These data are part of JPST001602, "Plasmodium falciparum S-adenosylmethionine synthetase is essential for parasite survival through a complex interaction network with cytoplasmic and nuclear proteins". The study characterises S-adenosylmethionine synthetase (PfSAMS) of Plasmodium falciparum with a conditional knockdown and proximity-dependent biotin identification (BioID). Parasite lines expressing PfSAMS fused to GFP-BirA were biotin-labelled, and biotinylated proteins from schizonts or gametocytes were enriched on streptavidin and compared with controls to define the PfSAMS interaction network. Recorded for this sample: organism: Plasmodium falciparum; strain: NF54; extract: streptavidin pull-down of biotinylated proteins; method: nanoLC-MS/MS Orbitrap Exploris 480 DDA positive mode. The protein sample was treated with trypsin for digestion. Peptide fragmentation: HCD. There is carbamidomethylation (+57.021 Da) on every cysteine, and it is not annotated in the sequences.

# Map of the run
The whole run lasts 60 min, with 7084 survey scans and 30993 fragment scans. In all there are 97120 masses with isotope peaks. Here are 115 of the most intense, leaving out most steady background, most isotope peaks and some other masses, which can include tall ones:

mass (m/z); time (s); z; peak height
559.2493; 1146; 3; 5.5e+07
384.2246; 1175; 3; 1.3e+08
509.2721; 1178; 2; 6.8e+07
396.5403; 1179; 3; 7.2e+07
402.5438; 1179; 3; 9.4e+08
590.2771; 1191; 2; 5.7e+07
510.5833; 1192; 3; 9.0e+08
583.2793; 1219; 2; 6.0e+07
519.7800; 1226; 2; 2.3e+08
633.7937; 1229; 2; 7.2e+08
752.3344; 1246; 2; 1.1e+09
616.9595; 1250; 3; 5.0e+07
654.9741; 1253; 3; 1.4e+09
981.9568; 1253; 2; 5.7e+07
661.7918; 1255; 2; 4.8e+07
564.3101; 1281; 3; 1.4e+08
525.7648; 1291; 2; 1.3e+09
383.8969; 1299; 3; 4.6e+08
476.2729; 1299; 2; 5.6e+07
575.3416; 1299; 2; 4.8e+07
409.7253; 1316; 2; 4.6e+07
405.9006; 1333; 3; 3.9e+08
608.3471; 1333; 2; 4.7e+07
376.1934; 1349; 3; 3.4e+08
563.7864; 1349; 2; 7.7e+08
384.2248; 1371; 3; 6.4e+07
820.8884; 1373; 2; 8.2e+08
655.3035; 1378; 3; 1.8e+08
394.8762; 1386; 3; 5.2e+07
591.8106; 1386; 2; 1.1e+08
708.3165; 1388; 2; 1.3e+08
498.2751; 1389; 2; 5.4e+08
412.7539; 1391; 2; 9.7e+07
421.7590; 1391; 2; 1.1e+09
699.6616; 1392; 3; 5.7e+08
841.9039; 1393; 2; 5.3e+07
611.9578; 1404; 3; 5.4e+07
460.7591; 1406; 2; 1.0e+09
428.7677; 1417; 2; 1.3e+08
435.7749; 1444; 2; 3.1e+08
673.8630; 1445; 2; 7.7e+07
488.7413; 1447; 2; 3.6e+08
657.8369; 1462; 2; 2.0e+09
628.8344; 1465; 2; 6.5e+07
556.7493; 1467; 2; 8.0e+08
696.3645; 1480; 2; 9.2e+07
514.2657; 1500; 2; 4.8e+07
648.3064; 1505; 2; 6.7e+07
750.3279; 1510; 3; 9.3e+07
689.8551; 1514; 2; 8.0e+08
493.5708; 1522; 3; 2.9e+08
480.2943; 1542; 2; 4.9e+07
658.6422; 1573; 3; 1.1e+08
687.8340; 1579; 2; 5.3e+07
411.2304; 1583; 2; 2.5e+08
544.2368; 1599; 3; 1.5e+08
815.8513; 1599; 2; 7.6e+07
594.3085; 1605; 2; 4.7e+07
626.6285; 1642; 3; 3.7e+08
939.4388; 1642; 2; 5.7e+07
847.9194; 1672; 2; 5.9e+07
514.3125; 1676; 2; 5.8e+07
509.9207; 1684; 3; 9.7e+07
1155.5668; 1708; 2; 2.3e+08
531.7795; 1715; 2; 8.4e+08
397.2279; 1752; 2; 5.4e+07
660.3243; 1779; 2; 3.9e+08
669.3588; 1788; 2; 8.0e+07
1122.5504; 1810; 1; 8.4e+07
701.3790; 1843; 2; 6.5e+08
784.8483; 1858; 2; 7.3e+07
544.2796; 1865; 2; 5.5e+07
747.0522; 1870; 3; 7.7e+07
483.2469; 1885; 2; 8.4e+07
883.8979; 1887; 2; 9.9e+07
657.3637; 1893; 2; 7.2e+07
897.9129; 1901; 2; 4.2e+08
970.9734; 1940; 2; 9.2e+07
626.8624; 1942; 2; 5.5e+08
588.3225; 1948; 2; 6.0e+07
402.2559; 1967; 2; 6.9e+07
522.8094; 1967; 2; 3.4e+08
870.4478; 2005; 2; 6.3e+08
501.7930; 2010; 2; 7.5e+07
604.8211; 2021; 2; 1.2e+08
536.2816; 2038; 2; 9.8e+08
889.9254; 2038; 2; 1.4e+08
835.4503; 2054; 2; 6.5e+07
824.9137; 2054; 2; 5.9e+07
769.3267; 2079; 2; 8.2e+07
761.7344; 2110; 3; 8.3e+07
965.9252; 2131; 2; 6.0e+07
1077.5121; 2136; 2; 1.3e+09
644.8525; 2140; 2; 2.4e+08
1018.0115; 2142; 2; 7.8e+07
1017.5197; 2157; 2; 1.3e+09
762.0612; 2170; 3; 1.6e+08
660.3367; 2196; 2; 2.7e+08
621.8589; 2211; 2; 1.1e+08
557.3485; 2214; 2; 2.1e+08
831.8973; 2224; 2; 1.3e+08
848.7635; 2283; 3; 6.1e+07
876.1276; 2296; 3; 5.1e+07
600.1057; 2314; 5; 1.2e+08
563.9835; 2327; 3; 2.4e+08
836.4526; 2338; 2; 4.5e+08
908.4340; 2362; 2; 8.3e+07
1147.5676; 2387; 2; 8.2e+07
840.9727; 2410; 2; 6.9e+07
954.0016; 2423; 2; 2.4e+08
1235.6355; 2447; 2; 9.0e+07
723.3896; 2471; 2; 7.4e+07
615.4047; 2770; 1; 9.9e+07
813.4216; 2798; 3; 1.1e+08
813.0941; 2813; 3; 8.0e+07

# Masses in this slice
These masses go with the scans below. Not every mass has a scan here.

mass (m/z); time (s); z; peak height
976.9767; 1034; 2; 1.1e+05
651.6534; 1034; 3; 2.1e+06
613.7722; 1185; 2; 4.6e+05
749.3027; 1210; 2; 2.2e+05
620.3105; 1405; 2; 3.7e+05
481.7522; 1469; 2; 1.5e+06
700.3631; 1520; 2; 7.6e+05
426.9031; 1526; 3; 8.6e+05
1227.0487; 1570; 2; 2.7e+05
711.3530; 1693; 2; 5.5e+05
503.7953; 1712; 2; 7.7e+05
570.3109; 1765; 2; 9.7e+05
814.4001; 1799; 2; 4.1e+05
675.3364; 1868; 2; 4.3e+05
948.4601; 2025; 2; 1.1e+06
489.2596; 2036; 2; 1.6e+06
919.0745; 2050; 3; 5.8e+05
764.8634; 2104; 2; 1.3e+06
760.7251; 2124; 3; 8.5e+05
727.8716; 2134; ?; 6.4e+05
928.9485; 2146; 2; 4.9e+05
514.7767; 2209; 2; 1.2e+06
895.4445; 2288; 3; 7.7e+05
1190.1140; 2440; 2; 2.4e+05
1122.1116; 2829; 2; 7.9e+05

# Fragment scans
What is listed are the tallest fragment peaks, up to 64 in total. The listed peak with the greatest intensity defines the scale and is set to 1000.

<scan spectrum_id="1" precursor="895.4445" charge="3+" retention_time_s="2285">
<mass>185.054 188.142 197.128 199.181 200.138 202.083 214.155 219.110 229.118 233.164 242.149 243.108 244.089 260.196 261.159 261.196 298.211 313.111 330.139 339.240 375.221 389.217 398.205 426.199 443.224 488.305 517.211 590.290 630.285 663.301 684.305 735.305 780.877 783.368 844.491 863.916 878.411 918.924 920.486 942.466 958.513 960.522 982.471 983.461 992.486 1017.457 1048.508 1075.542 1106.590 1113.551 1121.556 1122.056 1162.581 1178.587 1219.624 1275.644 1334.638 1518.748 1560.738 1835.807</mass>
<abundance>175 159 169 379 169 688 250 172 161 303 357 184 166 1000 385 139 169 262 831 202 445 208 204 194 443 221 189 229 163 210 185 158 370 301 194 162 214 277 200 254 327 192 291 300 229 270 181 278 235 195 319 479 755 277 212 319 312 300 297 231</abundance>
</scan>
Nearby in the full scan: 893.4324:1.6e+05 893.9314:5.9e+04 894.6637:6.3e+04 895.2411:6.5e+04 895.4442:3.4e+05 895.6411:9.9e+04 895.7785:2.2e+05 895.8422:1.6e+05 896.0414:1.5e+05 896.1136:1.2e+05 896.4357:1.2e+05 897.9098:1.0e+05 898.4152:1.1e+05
Possible peptides:
* SNQLFIQEFDKDNFNENIIDIK - very high
Ions assigned: 185.054: b2-NH3, 202.083: b2, 214.155: QL-CO internal, 229.118: ID internal, 233.164: LF-CO internal, 242.149: QL internal, 243.108: NQ internal, 244.089: NE internal, 260.196: y2, 261.159: LF internal, 313.111: b3-NH3, 330.139: b3, 375.221: y3, 389.217: QLF internal, 426.199: b4-NH3, 443.224: b4, 488.305: y4, 590.290: b5, 780.877: y13-NH3^2+, 863.916: b14^2+, 918.924: y15-NH3^2+, 942.466: b8-H2O, 958.513: y8, 982.471: y16-H2O^2+, 1121.556: y18^2+, 1122.056: y18^2+ isotope, 1219.624: y10, 1334.638: y11, 1560.738: y13-NH3

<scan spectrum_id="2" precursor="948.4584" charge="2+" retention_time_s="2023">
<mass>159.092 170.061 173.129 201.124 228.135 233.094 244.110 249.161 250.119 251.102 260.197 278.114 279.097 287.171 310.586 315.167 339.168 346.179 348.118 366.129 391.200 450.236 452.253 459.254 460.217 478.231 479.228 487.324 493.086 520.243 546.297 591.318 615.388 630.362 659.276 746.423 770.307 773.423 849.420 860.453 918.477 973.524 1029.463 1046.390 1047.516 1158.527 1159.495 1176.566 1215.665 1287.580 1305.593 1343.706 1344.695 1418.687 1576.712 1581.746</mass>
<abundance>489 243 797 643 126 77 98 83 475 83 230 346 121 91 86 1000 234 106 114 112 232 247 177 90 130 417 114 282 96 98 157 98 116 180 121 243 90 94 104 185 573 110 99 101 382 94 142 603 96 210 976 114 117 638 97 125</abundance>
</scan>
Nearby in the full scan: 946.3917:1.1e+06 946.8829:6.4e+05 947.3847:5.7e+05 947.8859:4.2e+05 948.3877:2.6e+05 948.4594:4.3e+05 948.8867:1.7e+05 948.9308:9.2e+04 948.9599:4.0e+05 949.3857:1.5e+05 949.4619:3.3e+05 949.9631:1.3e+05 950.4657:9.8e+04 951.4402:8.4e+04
Possible peptides:
* SLNYLEEEGDMQNIIK - very high
Ions assigned: 173.129: a2, 201.124: b2, 228.135: LN internal, 250.119: NY-CO internal, 260.197: y2, 278.114: NY internal, 287.171: a3, 315.167: b3, 391.200: LNY internal, 450.236: a4, 460.217: b4-H2O, 478.231: b4, 487.324: y4, 520.243: NYLE internal, 591.318: b5, 615.388: y5, 746.423: y6, 918.477: y8, 1047.516: y9, 1176.566: y10, 1287.580: y11-H2O, 1305.593: y11, 1418.687: y12, 1581.746: y13

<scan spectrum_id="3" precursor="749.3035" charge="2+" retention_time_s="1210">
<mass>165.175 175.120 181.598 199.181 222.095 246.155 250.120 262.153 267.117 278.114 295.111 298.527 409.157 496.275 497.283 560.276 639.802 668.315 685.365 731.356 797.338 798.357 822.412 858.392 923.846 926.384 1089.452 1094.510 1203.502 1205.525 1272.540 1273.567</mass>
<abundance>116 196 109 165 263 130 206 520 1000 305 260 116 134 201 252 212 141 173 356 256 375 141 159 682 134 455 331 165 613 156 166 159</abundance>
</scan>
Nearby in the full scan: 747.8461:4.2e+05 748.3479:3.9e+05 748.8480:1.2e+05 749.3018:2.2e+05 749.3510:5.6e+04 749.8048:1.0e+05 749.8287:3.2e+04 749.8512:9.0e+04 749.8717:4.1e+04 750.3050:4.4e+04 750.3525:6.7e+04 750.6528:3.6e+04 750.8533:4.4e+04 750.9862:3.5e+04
Possible peptides:
* MYNYEEQYDSR - very high
Ions assigned: 175.120: y1, 250.120: YN-CO internal, 262.153: y2, 267.117: a2, 278.114: YN internal, 295.111: b2, 409.157: b3, 797.338: y6, 926.384: y7, 1089.452: y8, 1203.502: y9

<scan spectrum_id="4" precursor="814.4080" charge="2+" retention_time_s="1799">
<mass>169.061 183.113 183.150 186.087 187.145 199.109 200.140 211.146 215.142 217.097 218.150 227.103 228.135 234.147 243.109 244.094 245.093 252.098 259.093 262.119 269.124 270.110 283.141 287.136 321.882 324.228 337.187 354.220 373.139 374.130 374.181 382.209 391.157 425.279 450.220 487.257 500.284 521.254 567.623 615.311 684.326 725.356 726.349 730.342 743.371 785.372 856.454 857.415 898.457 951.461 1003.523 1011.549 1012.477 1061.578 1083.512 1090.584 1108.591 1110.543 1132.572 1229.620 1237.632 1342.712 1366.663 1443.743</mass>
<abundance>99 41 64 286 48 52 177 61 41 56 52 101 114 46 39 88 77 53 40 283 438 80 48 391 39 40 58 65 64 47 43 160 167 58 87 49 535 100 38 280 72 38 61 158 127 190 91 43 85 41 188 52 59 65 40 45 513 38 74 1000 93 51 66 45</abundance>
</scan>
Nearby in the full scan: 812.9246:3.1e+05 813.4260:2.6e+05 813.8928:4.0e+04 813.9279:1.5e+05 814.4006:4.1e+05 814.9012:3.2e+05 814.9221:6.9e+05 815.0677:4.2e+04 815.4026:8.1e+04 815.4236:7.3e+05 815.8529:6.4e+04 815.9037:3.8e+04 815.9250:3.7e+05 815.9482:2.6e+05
Possible peptides:
* FNEEPLITYASESK - high
Ions assigned: 234.147: y2, 245.093: b2-NH3, 262.119: b2, 324.228: PLI internal, 373.139: NEE internal, 374.130: b3-NH3, 391.157: b3, 425.279: PLIT internal, 450.220: y4, 521.254: y5, 684.326: y6, 730.342: b6, 785.372: y7, 898.457: y8, 1011.549: y9, 1090.584: y10-H2O, 1108.591: y10, 1237.632: y11, 1366.663: y12

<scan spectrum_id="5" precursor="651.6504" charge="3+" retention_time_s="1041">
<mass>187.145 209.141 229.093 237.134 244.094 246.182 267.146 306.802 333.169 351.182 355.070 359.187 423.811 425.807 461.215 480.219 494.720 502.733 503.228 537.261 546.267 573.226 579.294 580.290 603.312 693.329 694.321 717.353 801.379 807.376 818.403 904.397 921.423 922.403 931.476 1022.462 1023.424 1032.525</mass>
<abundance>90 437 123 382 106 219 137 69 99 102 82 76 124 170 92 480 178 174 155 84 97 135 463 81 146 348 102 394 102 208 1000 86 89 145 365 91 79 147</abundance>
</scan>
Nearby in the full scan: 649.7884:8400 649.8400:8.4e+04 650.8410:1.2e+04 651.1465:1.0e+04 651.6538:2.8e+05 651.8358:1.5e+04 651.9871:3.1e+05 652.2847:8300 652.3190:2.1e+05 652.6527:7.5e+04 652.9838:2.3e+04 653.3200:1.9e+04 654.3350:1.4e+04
Possible peptides:
* HVNEVNNNTLTNNNEVK - high
Ions assigned: 209.141: a2, 229.093: NN internal, 237.134: b2, 244.094: NE internal, 246.182: y2, 333.169: b3-H2O, 351.182: b3, 461.215: b8^2+, 480.219: b4, 502.733: b9-H2O^2+, 503.228: b9-NH3^2+, 579.294: b5, 603.312: y5, 693.329: b6, 717.353: y6, 801.379: y7-NH3, 807.376: b7, 818.403: y7, 904.397: b8-NH3, 921.423: b8, 931.476: y8, 1022.462: b9, 1032.525: y9

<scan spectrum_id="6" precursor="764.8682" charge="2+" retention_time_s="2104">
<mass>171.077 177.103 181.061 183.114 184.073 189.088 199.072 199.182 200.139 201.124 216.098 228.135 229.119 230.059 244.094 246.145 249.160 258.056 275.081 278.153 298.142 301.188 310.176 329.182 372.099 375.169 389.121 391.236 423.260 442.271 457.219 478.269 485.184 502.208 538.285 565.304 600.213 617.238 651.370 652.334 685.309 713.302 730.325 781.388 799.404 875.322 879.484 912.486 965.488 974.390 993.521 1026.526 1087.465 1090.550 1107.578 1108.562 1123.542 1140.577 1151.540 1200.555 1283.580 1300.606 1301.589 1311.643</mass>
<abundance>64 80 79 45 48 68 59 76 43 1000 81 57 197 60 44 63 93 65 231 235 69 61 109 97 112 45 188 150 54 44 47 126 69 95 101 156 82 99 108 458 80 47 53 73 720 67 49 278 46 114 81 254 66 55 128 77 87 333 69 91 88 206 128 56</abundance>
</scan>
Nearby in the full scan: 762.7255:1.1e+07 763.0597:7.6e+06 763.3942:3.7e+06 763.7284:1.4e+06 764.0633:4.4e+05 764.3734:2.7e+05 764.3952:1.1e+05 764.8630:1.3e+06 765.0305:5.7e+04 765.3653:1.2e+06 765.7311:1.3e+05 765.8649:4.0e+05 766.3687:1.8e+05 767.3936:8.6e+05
Possible peptides:
* DICNNLFSSSLMK - high
Ions assigned: 200.139: NL-CO internal, 201.124: a2, 228.135: NL internal, 229.119: b2, 275.081: CN internal, 278.153: y2, 391.236: y3, 478.269: y4, 485.184: b4-H2O, 502.208: ICNN internal, 565.304: y5, 600.213: b5-NH3, 617.238: b5, 652.334: y6, 713.302: b6-NH3, 730.325: b6, 781.388: y7-H2O, 799.404: y7, 912.486: y8, 1026.526: y9, 1123.542: y10-NH3, 1140.577: y10, 1283.580: y11-NH3, 1300.606: y11
Another precursor seems to contribute: ESGFNNDLLDLYK, 2+, precursor 764.37. Ions: 310.176: y2, 423.260: y3, 538.285: y4, 651.370: y5, 879.484: y7, 993.521: y8, 1107.578: y9

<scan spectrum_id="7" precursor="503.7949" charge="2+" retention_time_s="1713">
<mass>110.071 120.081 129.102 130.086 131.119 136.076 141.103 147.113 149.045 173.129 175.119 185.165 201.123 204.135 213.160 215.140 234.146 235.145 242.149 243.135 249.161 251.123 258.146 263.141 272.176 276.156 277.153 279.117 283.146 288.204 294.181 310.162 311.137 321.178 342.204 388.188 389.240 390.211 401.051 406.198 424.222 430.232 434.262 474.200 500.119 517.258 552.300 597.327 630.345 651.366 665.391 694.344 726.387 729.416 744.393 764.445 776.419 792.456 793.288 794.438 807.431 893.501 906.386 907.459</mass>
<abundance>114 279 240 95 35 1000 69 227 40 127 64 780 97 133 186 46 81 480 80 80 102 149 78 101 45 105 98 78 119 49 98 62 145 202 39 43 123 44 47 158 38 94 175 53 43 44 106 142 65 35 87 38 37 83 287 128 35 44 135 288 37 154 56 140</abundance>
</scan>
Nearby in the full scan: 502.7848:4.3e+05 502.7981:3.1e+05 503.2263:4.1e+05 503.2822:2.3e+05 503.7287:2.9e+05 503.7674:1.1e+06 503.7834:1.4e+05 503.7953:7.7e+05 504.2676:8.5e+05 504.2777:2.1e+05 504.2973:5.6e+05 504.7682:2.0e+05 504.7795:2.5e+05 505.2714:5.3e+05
Possible peptides:
* IVELYIEK - very high
Ions assigned: 129.102: y1-H2O, 130.086: y1-NH3, 136.076: immonium Y, 147.113: y1, 185.165: a2, 213.160: b2, 258.146: y2-H2O, 276.156: y2, 342.204: b3, 388.188: ELY-H2O internal, 389.240: y3, 406.198: ELY internal, 552.300: y4, 665.391: y5, 776.419: y6-H2O, 794.438: y6, 893.501: y7
Another precursor seems to contribute: VYFYLSSK, 2+, precursor 503.77. Ions: 234.146: y2, 263.141: b2, 321.178: y3, 434.262: y4, 597.327: y5, 744.393: y6, 907.459: y7

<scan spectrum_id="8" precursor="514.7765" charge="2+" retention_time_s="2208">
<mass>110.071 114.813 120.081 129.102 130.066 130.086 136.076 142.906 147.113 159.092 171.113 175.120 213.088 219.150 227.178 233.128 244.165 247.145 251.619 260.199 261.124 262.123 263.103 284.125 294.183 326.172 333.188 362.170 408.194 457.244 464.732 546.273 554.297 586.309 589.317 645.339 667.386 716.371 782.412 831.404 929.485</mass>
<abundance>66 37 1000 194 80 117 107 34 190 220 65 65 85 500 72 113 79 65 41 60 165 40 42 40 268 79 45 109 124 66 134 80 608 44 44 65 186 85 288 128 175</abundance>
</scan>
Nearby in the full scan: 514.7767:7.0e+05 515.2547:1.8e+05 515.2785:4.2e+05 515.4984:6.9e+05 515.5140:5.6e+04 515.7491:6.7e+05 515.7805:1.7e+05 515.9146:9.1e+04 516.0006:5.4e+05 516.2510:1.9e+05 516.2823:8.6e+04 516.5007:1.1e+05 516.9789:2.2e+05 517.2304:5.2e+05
Possible peptides:
* VFDLPYFK - very high
Ions assigned: 120.081: immonium F, 129.102: y1-H2O, 130.086: y1-NH3, 136.076: immonium Y, 147.113: y1, 219.150: a2, 233.128: PY-CO internal, 247.145: b2, 261.124: PY internal, 263.103: FD internal, 294.183: y2, 326.172: DLP internal, 362.170: b3, 408.194: PYF internal, 457.244: y3, 554.297: y4, 667.386: y5, 782.412: y6, 929.485: y7

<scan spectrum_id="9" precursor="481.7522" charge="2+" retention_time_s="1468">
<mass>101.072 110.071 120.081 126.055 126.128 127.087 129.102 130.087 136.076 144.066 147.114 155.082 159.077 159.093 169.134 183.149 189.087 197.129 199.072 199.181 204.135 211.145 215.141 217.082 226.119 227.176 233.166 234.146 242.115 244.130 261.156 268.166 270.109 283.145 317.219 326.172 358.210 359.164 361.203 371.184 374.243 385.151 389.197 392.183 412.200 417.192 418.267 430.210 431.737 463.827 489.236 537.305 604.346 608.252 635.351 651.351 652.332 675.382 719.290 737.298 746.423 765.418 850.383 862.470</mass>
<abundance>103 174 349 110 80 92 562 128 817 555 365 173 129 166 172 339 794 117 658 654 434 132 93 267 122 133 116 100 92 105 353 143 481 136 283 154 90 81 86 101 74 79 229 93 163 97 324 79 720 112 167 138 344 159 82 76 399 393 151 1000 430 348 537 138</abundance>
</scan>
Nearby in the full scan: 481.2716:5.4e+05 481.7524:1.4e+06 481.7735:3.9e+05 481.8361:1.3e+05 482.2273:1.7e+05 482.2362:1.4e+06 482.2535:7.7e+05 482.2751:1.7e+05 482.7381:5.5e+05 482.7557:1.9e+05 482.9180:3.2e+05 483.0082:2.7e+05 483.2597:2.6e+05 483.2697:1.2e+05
Possible peptides:
* DTAAWTIGK - very high
Ions assigned: 129.102: y1-H2O, 130.087: y1-NH3, 147.114: y1, 159.093: immonium W, 189.087: a2, 199.072: b2-H2O, 204.135: y2, 217.082: b2, 226.119: TAA-H2O internal, 244.130: TAA internal, 270.109: b3-H2O, 317.219: y3, 418.267: y4, 430.210: TAAW internal, 604.346: y5, 675.382: y6, 746.423: y7
Another precursor seems to contribute: VPLDYINK, 2+, precursor 481.27. Ions: 197.129: b2, 261.156: y2, 374.243: y3, 537.305: y4, 652.332: y5, 765.418: y6, 862.470: y7

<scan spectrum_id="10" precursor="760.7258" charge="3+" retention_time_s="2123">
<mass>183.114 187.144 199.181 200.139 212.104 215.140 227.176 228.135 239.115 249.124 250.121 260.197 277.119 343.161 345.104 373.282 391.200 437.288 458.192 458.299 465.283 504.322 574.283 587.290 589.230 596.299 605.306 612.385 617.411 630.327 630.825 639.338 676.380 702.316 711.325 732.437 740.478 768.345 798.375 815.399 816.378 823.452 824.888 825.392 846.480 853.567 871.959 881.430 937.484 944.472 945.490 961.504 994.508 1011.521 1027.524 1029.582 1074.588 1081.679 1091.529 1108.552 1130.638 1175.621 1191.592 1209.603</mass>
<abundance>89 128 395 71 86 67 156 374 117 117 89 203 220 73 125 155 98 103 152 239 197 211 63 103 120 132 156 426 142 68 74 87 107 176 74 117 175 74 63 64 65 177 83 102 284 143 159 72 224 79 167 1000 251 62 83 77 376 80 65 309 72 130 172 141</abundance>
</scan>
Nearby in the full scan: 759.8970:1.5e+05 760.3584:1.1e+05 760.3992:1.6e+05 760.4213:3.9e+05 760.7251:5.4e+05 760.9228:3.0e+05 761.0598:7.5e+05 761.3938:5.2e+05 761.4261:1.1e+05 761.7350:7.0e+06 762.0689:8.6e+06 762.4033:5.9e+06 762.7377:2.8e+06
Possible peptides:
* INYFSDDNTEDIIKPLNLR - high
Ions assigned: 200.139: a2, 228.135: b2, 391.200: b3, 612.385: y5, 740.478: y6, 853.567: y7, 871.959: y15^2+, 945.490: y16^2+, 1081.679: y9

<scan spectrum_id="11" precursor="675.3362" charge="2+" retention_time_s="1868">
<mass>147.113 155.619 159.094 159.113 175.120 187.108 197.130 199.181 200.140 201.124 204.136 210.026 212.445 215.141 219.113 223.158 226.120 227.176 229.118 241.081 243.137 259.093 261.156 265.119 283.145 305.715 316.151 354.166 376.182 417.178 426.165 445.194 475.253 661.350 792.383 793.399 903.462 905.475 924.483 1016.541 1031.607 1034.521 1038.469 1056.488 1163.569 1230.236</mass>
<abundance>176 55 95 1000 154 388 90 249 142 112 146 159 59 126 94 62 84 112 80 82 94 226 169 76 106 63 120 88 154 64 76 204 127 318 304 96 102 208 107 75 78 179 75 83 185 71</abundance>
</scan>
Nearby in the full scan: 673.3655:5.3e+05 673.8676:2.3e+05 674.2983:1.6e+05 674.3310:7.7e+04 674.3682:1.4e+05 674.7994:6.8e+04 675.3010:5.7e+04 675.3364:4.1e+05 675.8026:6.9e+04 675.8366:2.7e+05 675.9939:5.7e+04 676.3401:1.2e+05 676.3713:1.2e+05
Possible peptides:
* SVEEIMSVVDNK - very high
Ions assigned: 147.113: y1, 159.113: a2, 187.108: b2, 201.124: VE-CO internal, 215.141: EI-CO internal, 229.118: VE internal, 241.081: EE-H2O internal, 243.137: EI internal, 259.093: EE internal, 261.156: y2, 316.151: b3, 376.182: y3, 445.194: b4, 475.253: y4, 661.350: y6, 792.383: y7, 905.475: y8, 1034.521: y9, 1163.569: y10

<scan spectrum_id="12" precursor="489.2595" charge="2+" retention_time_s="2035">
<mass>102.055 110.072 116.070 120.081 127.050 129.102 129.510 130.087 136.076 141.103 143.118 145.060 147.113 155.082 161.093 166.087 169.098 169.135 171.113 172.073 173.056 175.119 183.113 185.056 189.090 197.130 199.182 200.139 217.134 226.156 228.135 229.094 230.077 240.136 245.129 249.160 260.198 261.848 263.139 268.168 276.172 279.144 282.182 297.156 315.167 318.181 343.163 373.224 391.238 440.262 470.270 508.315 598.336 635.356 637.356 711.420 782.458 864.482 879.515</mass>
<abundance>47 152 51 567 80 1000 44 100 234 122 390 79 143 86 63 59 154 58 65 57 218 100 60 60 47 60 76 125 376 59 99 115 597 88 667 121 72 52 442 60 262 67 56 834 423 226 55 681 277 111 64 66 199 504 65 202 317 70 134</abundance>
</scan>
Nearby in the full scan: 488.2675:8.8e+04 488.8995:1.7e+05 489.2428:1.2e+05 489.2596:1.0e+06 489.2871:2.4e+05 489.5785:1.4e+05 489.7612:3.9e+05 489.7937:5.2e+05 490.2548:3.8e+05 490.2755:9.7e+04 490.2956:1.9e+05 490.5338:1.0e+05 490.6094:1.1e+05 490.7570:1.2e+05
Possible peptides:
* GDGIPFKPF - very high
Ions assigned: 120.081: immonium F, 145.060: a2, 166.087: y1, 173.056: b2, 230.077: b3, 245.129: y2-H2O, 263.139: y2, 268.168: GIP internal, 315.167: a4, 318.181: y5^2+, 343.163: b4, 373.224: y3-H2O, 391.238: y3, 635.356: y5

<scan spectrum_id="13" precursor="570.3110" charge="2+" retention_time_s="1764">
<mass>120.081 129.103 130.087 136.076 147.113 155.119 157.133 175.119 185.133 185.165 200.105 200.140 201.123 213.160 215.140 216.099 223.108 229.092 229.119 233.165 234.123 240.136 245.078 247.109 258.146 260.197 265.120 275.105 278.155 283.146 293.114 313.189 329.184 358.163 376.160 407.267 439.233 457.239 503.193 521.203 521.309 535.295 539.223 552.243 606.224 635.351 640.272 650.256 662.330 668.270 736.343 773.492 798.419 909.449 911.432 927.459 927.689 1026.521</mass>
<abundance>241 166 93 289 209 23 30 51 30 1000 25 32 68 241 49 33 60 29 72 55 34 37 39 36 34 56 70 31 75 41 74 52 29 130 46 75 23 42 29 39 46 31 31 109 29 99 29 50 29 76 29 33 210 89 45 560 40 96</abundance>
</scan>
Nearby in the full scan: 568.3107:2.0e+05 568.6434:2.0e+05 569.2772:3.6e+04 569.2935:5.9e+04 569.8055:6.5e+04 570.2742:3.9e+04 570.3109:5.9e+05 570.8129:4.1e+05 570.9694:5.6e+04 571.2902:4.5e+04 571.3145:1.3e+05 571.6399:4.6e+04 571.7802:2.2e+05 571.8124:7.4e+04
Possible peptides:
* LVEYNNFLK - very high
Ions assigned: 120.081: immonium F, 129.103: y1-H2O, 130.087: y1-NH3, 136.076: immonium Y, 147.113: y1, 185.165: a2, 201.123: VE-CO internal, 213.160: b2, 229.092: NN internal, 229.119: VE internal, 260.197: y2, 265.120: EY-CO internal, 275.105: EY-H2O internal, 293.114: EY internal, 376.160: NNF internal, 407.267: y3, 521.203: EYNN internal, 521.309: y4, 539.223: YNNF internal, 635.351: y5, 798.419: y6, 909.449: y7-H2O, 927.459: y7, 1026.521: y8

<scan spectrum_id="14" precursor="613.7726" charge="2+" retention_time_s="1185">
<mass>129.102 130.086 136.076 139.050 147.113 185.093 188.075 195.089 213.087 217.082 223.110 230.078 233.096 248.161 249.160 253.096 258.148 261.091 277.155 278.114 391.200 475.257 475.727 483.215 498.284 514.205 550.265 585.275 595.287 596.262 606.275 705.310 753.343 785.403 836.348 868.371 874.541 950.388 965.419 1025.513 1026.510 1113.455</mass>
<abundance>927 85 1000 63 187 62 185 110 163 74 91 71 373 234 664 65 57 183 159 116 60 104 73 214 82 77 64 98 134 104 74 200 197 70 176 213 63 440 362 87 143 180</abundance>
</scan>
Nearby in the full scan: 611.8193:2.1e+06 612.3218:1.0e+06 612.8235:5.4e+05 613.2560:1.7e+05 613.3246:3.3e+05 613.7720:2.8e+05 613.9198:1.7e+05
Possible peptides:
* IYNMDDDNVK - very high
Ions assigned: 129.102: y1-H2O, 130.086: y1-NH3, 136.076: immonium Y, 147.113: y1, 230.078: DN internal, 249.160: a2, 277.155: b2, 278.114: YN internal, 391.200: b3, 475.257: y4, 705.310: y6, 836.348: y7, 950.388: y8, 1113.455: y9

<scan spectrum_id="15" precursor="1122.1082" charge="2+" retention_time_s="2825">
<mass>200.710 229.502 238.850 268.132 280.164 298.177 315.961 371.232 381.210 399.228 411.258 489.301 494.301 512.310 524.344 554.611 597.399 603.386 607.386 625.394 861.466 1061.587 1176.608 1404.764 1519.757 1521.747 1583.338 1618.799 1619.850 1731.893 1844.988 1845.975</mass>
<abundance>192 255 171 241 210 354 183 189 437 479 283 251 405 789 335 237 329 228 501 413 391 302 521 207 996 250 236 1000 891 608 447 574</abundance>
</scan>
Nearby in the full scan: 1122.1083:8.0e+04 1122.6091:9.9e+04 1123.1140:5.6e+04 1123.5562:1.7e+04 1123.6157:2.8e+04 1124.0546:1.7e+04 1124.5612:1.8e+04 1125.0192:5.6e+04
Possible peptides:
* TPSLLLVDDIDSLSGDLTQLK - high
Ions assigned: 268.132: b3-H2O, 280.164: PSL-H2O internal, 298.177: PSL internal, 371.232: y3-NH3, 381.210: b4-H2O, 399.228: b4, 411.258: PSLL internal, 489.301: y4, 494.301: b5-H2O, 512.310: b5, 524.344: PSLLL internal, 597.399: a6, 607.386: b6-H2O, 625.394: b6, 861.466: y8, 1061.587: y10, 1176.608: y11, 1519.757: y14, 1618.799: y15, 1731.893: y16, 1844.988: y17

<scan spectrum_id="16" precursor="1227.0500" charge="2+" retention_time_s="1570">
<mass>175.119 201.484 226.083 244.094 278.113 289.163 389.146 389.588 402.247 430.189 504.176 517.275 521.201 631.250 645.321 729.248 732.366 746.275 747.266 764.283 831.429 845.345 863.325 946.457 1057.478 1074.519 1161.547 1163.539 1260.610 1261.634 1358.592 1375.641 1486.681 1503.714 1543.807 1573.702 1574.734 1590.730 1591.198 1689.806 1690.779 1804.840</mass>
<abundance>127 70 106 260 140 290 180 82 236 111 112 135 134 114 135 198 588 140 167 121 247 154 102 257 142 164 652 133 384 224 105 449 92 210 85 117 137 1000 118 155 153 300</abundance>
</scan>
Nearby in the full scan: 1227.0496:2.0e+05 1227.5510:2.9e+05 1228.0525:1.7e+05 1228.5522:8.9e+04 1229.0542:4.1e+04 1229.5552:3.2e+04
Possible peptides:
* ENYNQDVSQDVSQDVSQDINR - very high
Ions assigned: 175.119: y1, 226.083: b2-H2O, 244.094: b2, 278.113: NY internal, 289.163: y2, 389.146: b3-H2O, 402.247: y3, 504.176: b4-NH3, 517.275: y4, 521.201: b4, 631.250: b5-H2O, 645.321: y5, 732.366: y6, 746.275: b6-H2O, 747.266: b6-NH3, 764.283: b6, 831.429: y7, 845.345: b7-H2O, 946.457: y8, 1057.478: y9-NH3, 1074.519: y9, 1161.547: y10, 1260.610: y11, 1375.641: y12, 1486.681: y13-NH3, 1503.714: y13, 1573.702: y14-NH3, 1590.730: y14, 1689.806: y15, 1804.840: y16

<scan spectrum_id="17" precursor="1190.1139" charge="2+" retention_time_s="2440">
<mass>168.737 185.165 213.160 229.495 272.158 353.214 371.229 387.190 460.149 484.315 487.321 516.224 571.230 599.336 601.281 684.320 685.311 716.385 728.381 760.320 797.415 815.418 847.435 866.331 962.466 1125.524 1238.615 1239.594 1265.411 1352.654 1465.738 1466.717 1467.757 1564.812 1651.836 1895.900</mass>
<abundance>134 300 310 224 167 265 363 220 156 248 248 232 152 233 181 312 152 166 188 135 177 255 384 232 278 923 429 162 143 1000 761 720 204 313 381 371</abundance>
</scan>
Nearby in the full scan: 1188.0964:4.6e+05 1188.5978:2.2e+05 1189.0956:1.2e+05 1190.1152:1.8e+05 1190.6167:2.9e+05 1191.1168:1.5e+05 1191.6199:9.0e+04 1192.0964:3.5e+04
Possible peptides:
* IVTGIDESVINIYDMNDNIIK - very high
Ions assigned: 185.165: a2, 213.160: b2, 272.158: TGI internal, 353.214: b4-H2O, 371.229: b4, 387.190: TGID internal, 484.315: b5, 487.321: y4, 599.336: b6, 716.385: y6, 728.381: b7, 797.415: b8-H2O, 815.418: b8, 847.435: y7, 962.466: y8, 1125.524: y9, 1238.615: y10, 1352.654: y11, 1465.738: y12, 1564.812: y13, 1651.836: y14, 1895.900: y16

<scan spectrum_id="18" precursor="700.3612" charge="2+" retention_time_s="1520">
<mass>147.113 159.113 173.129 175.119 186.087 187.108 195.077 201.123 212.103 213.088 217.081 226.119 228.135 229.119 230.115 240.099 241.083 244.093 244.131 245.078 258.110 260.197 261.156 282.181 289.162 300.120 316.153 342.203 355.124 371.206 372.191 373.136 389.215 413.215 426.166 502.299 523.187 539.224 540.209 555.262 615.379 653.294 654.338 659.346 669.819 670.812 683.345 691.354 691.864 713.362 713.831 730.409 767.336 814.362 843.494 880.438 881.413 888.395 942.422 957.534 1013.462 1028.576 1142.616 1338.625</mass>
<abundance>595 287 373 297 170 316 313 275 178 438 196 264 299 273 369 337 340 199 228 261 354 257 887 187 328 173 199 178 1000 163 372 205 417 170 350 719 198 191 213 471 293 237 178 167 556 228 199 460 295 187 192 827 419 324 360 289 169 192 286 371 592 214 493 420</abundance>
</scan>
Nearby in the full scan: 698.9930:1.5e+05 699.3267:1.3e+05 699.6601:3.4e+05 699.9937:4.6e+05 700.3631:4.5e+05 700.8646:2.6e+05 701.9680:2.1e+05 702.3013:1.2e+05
Possible peptides:
* QENANIDILQNK - high
Ions assigned: 147.113: y1, 186.087: NA internal, 201.123: ID-CO internal, 228.135: NI internal, 229.119: ID internal, 230.115: a2, 240.099: b2-H2O, 241.083: b2-NH3, 244.093: EN internal, 244.131: y2-NH3, 258.110: b2, 261.156: y2, 342.203: IDI internal, 355.124: b3-NH3, 371.206: y3-H2O, 372.191: y3-NH3, 389.215: y3, 413.215: NANI internal, 426.166: b4-NH3, 502.299: y4, 539.224: b5-H2O, 540.209: b5-NH3, 615.379: y5, 653.294: b6-NH3, 691.354: parent-H2O^2+, 730.409: y6, 767.336: b7-H2O, 843.494: y7, 957.534: y8, 1028.576: y9, 1142.616: y10

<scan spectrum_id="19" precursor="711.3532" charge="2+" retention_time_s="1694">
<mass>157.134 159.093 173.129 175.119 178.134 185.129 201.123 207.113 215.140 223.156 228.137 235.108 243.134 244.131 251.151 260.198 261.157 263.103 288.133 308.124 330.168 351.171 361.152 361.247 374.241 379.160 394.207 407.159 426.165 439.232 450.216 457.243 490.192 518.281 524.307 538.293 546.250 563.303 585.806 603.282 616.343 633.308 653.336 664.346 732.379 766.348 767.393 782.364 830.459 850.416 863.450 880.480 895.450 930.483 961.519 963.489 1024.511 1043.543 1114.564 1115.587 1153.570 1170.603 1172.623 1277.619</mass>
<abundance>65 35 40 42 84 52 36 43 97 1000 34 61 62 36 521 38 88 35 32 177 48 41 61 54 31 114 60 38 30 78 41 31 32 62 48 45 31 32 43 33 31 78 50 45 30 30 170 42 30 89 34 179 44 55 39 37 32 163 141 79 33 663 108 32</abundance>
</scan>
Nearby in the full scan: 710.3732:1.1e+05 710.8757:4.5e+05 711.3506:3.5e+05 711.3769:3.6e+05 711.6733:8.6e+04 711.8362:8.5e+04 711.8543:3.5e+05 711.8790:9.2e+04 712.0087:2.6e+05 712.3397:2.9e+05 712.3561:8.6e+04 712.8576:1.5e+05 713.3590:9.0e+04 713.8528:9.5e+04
Possible peptides:
* SGYAYINEYTIK - very high
Ions assigned: 260.198: y2, 308.124: b3, 361.152: b4-H2O, 361.247: y3, 379.160: b4, 407.159: NEY internal, 524.307: y4, 767.393: y6, 863.450: y7-NH3, 880.480: y7, 1043.543: y8, 1114.564: y9

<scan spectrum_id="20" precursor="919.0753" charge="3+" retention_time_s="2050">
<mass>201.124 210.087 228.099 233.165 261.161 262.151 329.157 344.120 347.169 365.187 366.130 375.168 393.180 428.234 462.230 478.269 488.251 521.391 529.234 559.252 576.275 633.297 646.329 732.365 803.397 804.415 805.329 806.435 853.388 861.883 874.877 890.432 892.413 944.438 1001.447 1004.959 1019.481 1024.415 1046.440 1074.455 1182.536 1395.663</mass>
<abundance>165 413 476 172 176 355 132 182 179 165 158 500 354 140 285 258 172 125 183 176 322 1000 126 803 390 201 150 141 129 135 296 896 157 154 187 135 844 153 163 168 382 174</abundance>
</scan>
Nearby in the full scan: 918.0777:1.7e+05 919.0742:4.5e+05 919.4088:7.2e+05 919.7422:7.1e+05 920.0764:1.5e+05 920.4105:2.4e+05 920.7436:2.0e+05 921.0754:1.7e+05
Possible peptides: unassigned

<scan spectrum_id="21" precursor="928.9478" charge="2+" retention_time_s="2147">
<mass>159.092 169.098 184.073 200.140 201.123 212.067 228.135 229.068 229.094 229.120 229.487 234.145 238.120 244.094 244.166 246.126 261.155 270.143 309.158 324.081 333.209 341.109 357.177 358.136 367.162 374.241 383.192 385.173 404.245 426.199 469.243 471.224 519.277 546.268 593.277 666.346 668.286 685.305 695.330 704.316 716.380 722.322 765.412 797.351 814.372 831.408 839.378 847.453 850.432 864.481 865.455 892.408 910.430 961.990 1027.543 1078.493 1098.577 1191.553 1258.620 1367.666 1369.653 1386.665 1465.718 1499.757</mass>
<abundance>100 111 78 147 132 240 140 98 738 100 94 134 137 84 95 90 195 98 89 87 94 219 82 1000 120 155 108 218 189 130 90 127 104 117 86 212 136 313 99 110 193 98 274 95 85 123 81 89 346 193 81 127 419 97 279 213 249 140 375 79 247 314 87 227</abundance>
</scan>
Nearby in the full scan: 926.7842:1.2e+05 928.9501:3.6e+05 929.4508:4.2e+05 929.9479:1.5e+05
Possible peptides:
* NNEIQCAYVVFDAVSK - very high
Ions assigned: 212.067: b2-NH3, 229.094: b2, 234.145: y2, 244.094: NE internal, 333.209: y3, 341.109: b3-NH3, 357.177: NEI internal, 358.136: b3, 404.245: y4, 471.224: b4, 519.277: y5, 666.346: y6, 765.412: y7, 847.453: y8-NH3, 864.481: y8, 1027.543: y9, 1098.577: y10, 1191.553: b10, 1258.620: y11, 1369.653: y12-NH3, 1386.665: y12, 1499.757: y13

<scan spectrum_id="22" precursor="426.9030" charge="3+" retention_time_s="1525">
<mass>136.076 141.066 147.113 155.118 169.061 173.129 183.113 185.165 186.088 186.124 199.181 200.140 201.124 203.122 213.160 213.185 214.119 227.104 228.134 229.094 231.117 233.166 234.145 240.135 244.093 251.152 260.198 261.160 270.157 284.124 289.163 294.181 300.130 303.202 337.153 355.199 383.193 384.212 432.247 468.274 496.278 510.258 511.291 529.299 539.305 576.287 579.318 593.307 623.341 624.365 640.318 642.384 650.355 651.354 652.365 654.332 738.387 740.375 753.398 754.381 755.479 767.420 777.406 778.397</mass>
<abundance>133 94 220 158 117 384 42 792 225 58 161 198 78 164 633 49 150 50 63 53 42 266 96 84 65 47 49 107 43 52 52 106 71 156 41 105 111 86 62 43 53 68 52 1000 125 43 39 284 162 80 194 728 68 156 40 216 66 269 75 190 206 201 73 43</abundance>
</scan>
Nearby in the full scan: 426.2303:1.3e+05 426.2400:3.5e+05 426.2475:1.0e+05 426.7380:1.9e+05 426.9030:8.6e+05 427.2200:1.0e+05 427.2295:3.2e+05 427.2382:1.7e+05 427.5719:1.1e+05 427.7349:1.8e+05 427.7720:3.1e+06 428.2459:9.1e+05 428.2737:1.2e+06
Possible peptides:
* ANVNILDIHNR - high
Ions assigned: 169.061: b2-NH3, 186.088: b2, 270.157: y4^2+, 289.163: y2, 384.212: y6^2+, 539.305: y4, 654.332: y5, 767.420: y6

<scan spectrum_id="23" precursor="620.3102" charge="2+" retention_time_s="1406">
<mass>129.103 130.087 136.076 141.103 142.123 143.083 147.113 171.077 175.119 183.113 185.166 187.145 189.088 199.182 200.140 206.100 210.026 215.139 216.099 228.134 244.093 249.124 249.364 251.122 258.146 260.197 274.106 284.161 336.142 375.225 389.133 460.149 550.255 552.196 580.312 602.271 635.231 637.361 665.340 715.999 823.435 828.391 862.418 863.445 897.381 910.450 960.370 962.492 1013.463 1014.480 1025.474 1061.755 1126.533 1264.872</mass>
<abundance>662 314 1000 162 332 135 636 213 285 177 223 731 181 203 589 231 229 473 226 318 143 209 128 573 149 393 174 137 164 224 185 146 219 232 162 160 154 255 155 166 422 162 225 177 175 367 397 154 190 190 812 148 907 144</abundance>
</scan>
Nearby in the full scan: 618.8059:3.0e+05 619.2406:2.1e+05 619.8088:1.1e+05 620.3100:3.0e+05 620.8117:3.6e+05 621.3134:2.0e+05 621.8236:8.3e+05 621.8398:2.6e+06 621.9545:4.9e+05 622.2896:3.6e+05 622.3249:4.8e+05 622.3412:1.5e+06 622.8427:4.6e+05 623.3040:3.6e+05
Possible peptides:
* ITDSGEYVDLK - very high
Ions assigned: 129.103: y1-H2O, 130.087: y1-NH3, 136.076: immonium Y, 147.113: y1, 187.145: a2, 215.139: b2, 260.197: y2, 274.106: SGE internal, 375.225: y3, 389.133: DSGE internal, 637.361: y5, 823.435: y7, 910.450: y8, 1025.474: y9, 1126.533: y10

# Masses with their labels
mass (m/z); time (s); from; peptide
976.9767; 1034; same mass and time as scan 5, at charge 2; HVNEVNNNTLTNNNEVK
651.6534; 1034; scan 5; HVNEVNNNTLTNNNEVK
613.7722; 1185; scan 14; IYNMDDDNVK
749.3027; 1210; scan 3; MYNYEEQYDSR
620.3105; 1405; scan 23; ITDSGEYVDLK
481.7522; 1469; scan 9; DTAAWTIGK
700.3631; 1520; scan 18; QENANIDILQNK
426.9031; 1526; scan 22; ANVNILDIHNR
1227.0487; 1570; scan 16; ENYNQDVSQDVSQDVSQDINR
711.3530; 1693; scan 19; SGYAYINEYTIK
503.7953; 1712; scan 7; IVELYIEK
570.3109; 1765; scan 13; LVEYNNFLK
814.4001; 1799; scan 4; FNEEPLITYASESK
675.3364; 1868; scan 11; SVEEIMSVVDNK
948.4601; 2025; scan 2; SLNYLEEEGDMQNIIK
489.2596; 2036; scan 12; GDGIPFKPF
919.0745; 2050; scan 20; unknown
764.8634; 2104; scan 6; DICNNLFSSSLMK
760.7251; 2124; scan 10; INYFSDDNTEDIIKPLNLR
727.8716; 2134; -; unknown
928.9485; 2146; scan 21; NNEIQCAYVVFDAVSK
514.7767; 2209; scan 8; VFDLPYFK
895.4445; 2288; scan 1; SNQLFIQEFDKDNFNENIIDIK
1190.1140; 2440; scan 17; IVTGIDESVINIYDMNDNIIK
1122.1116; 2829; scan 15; TPSLLLVDDIDSLSGDLTQLK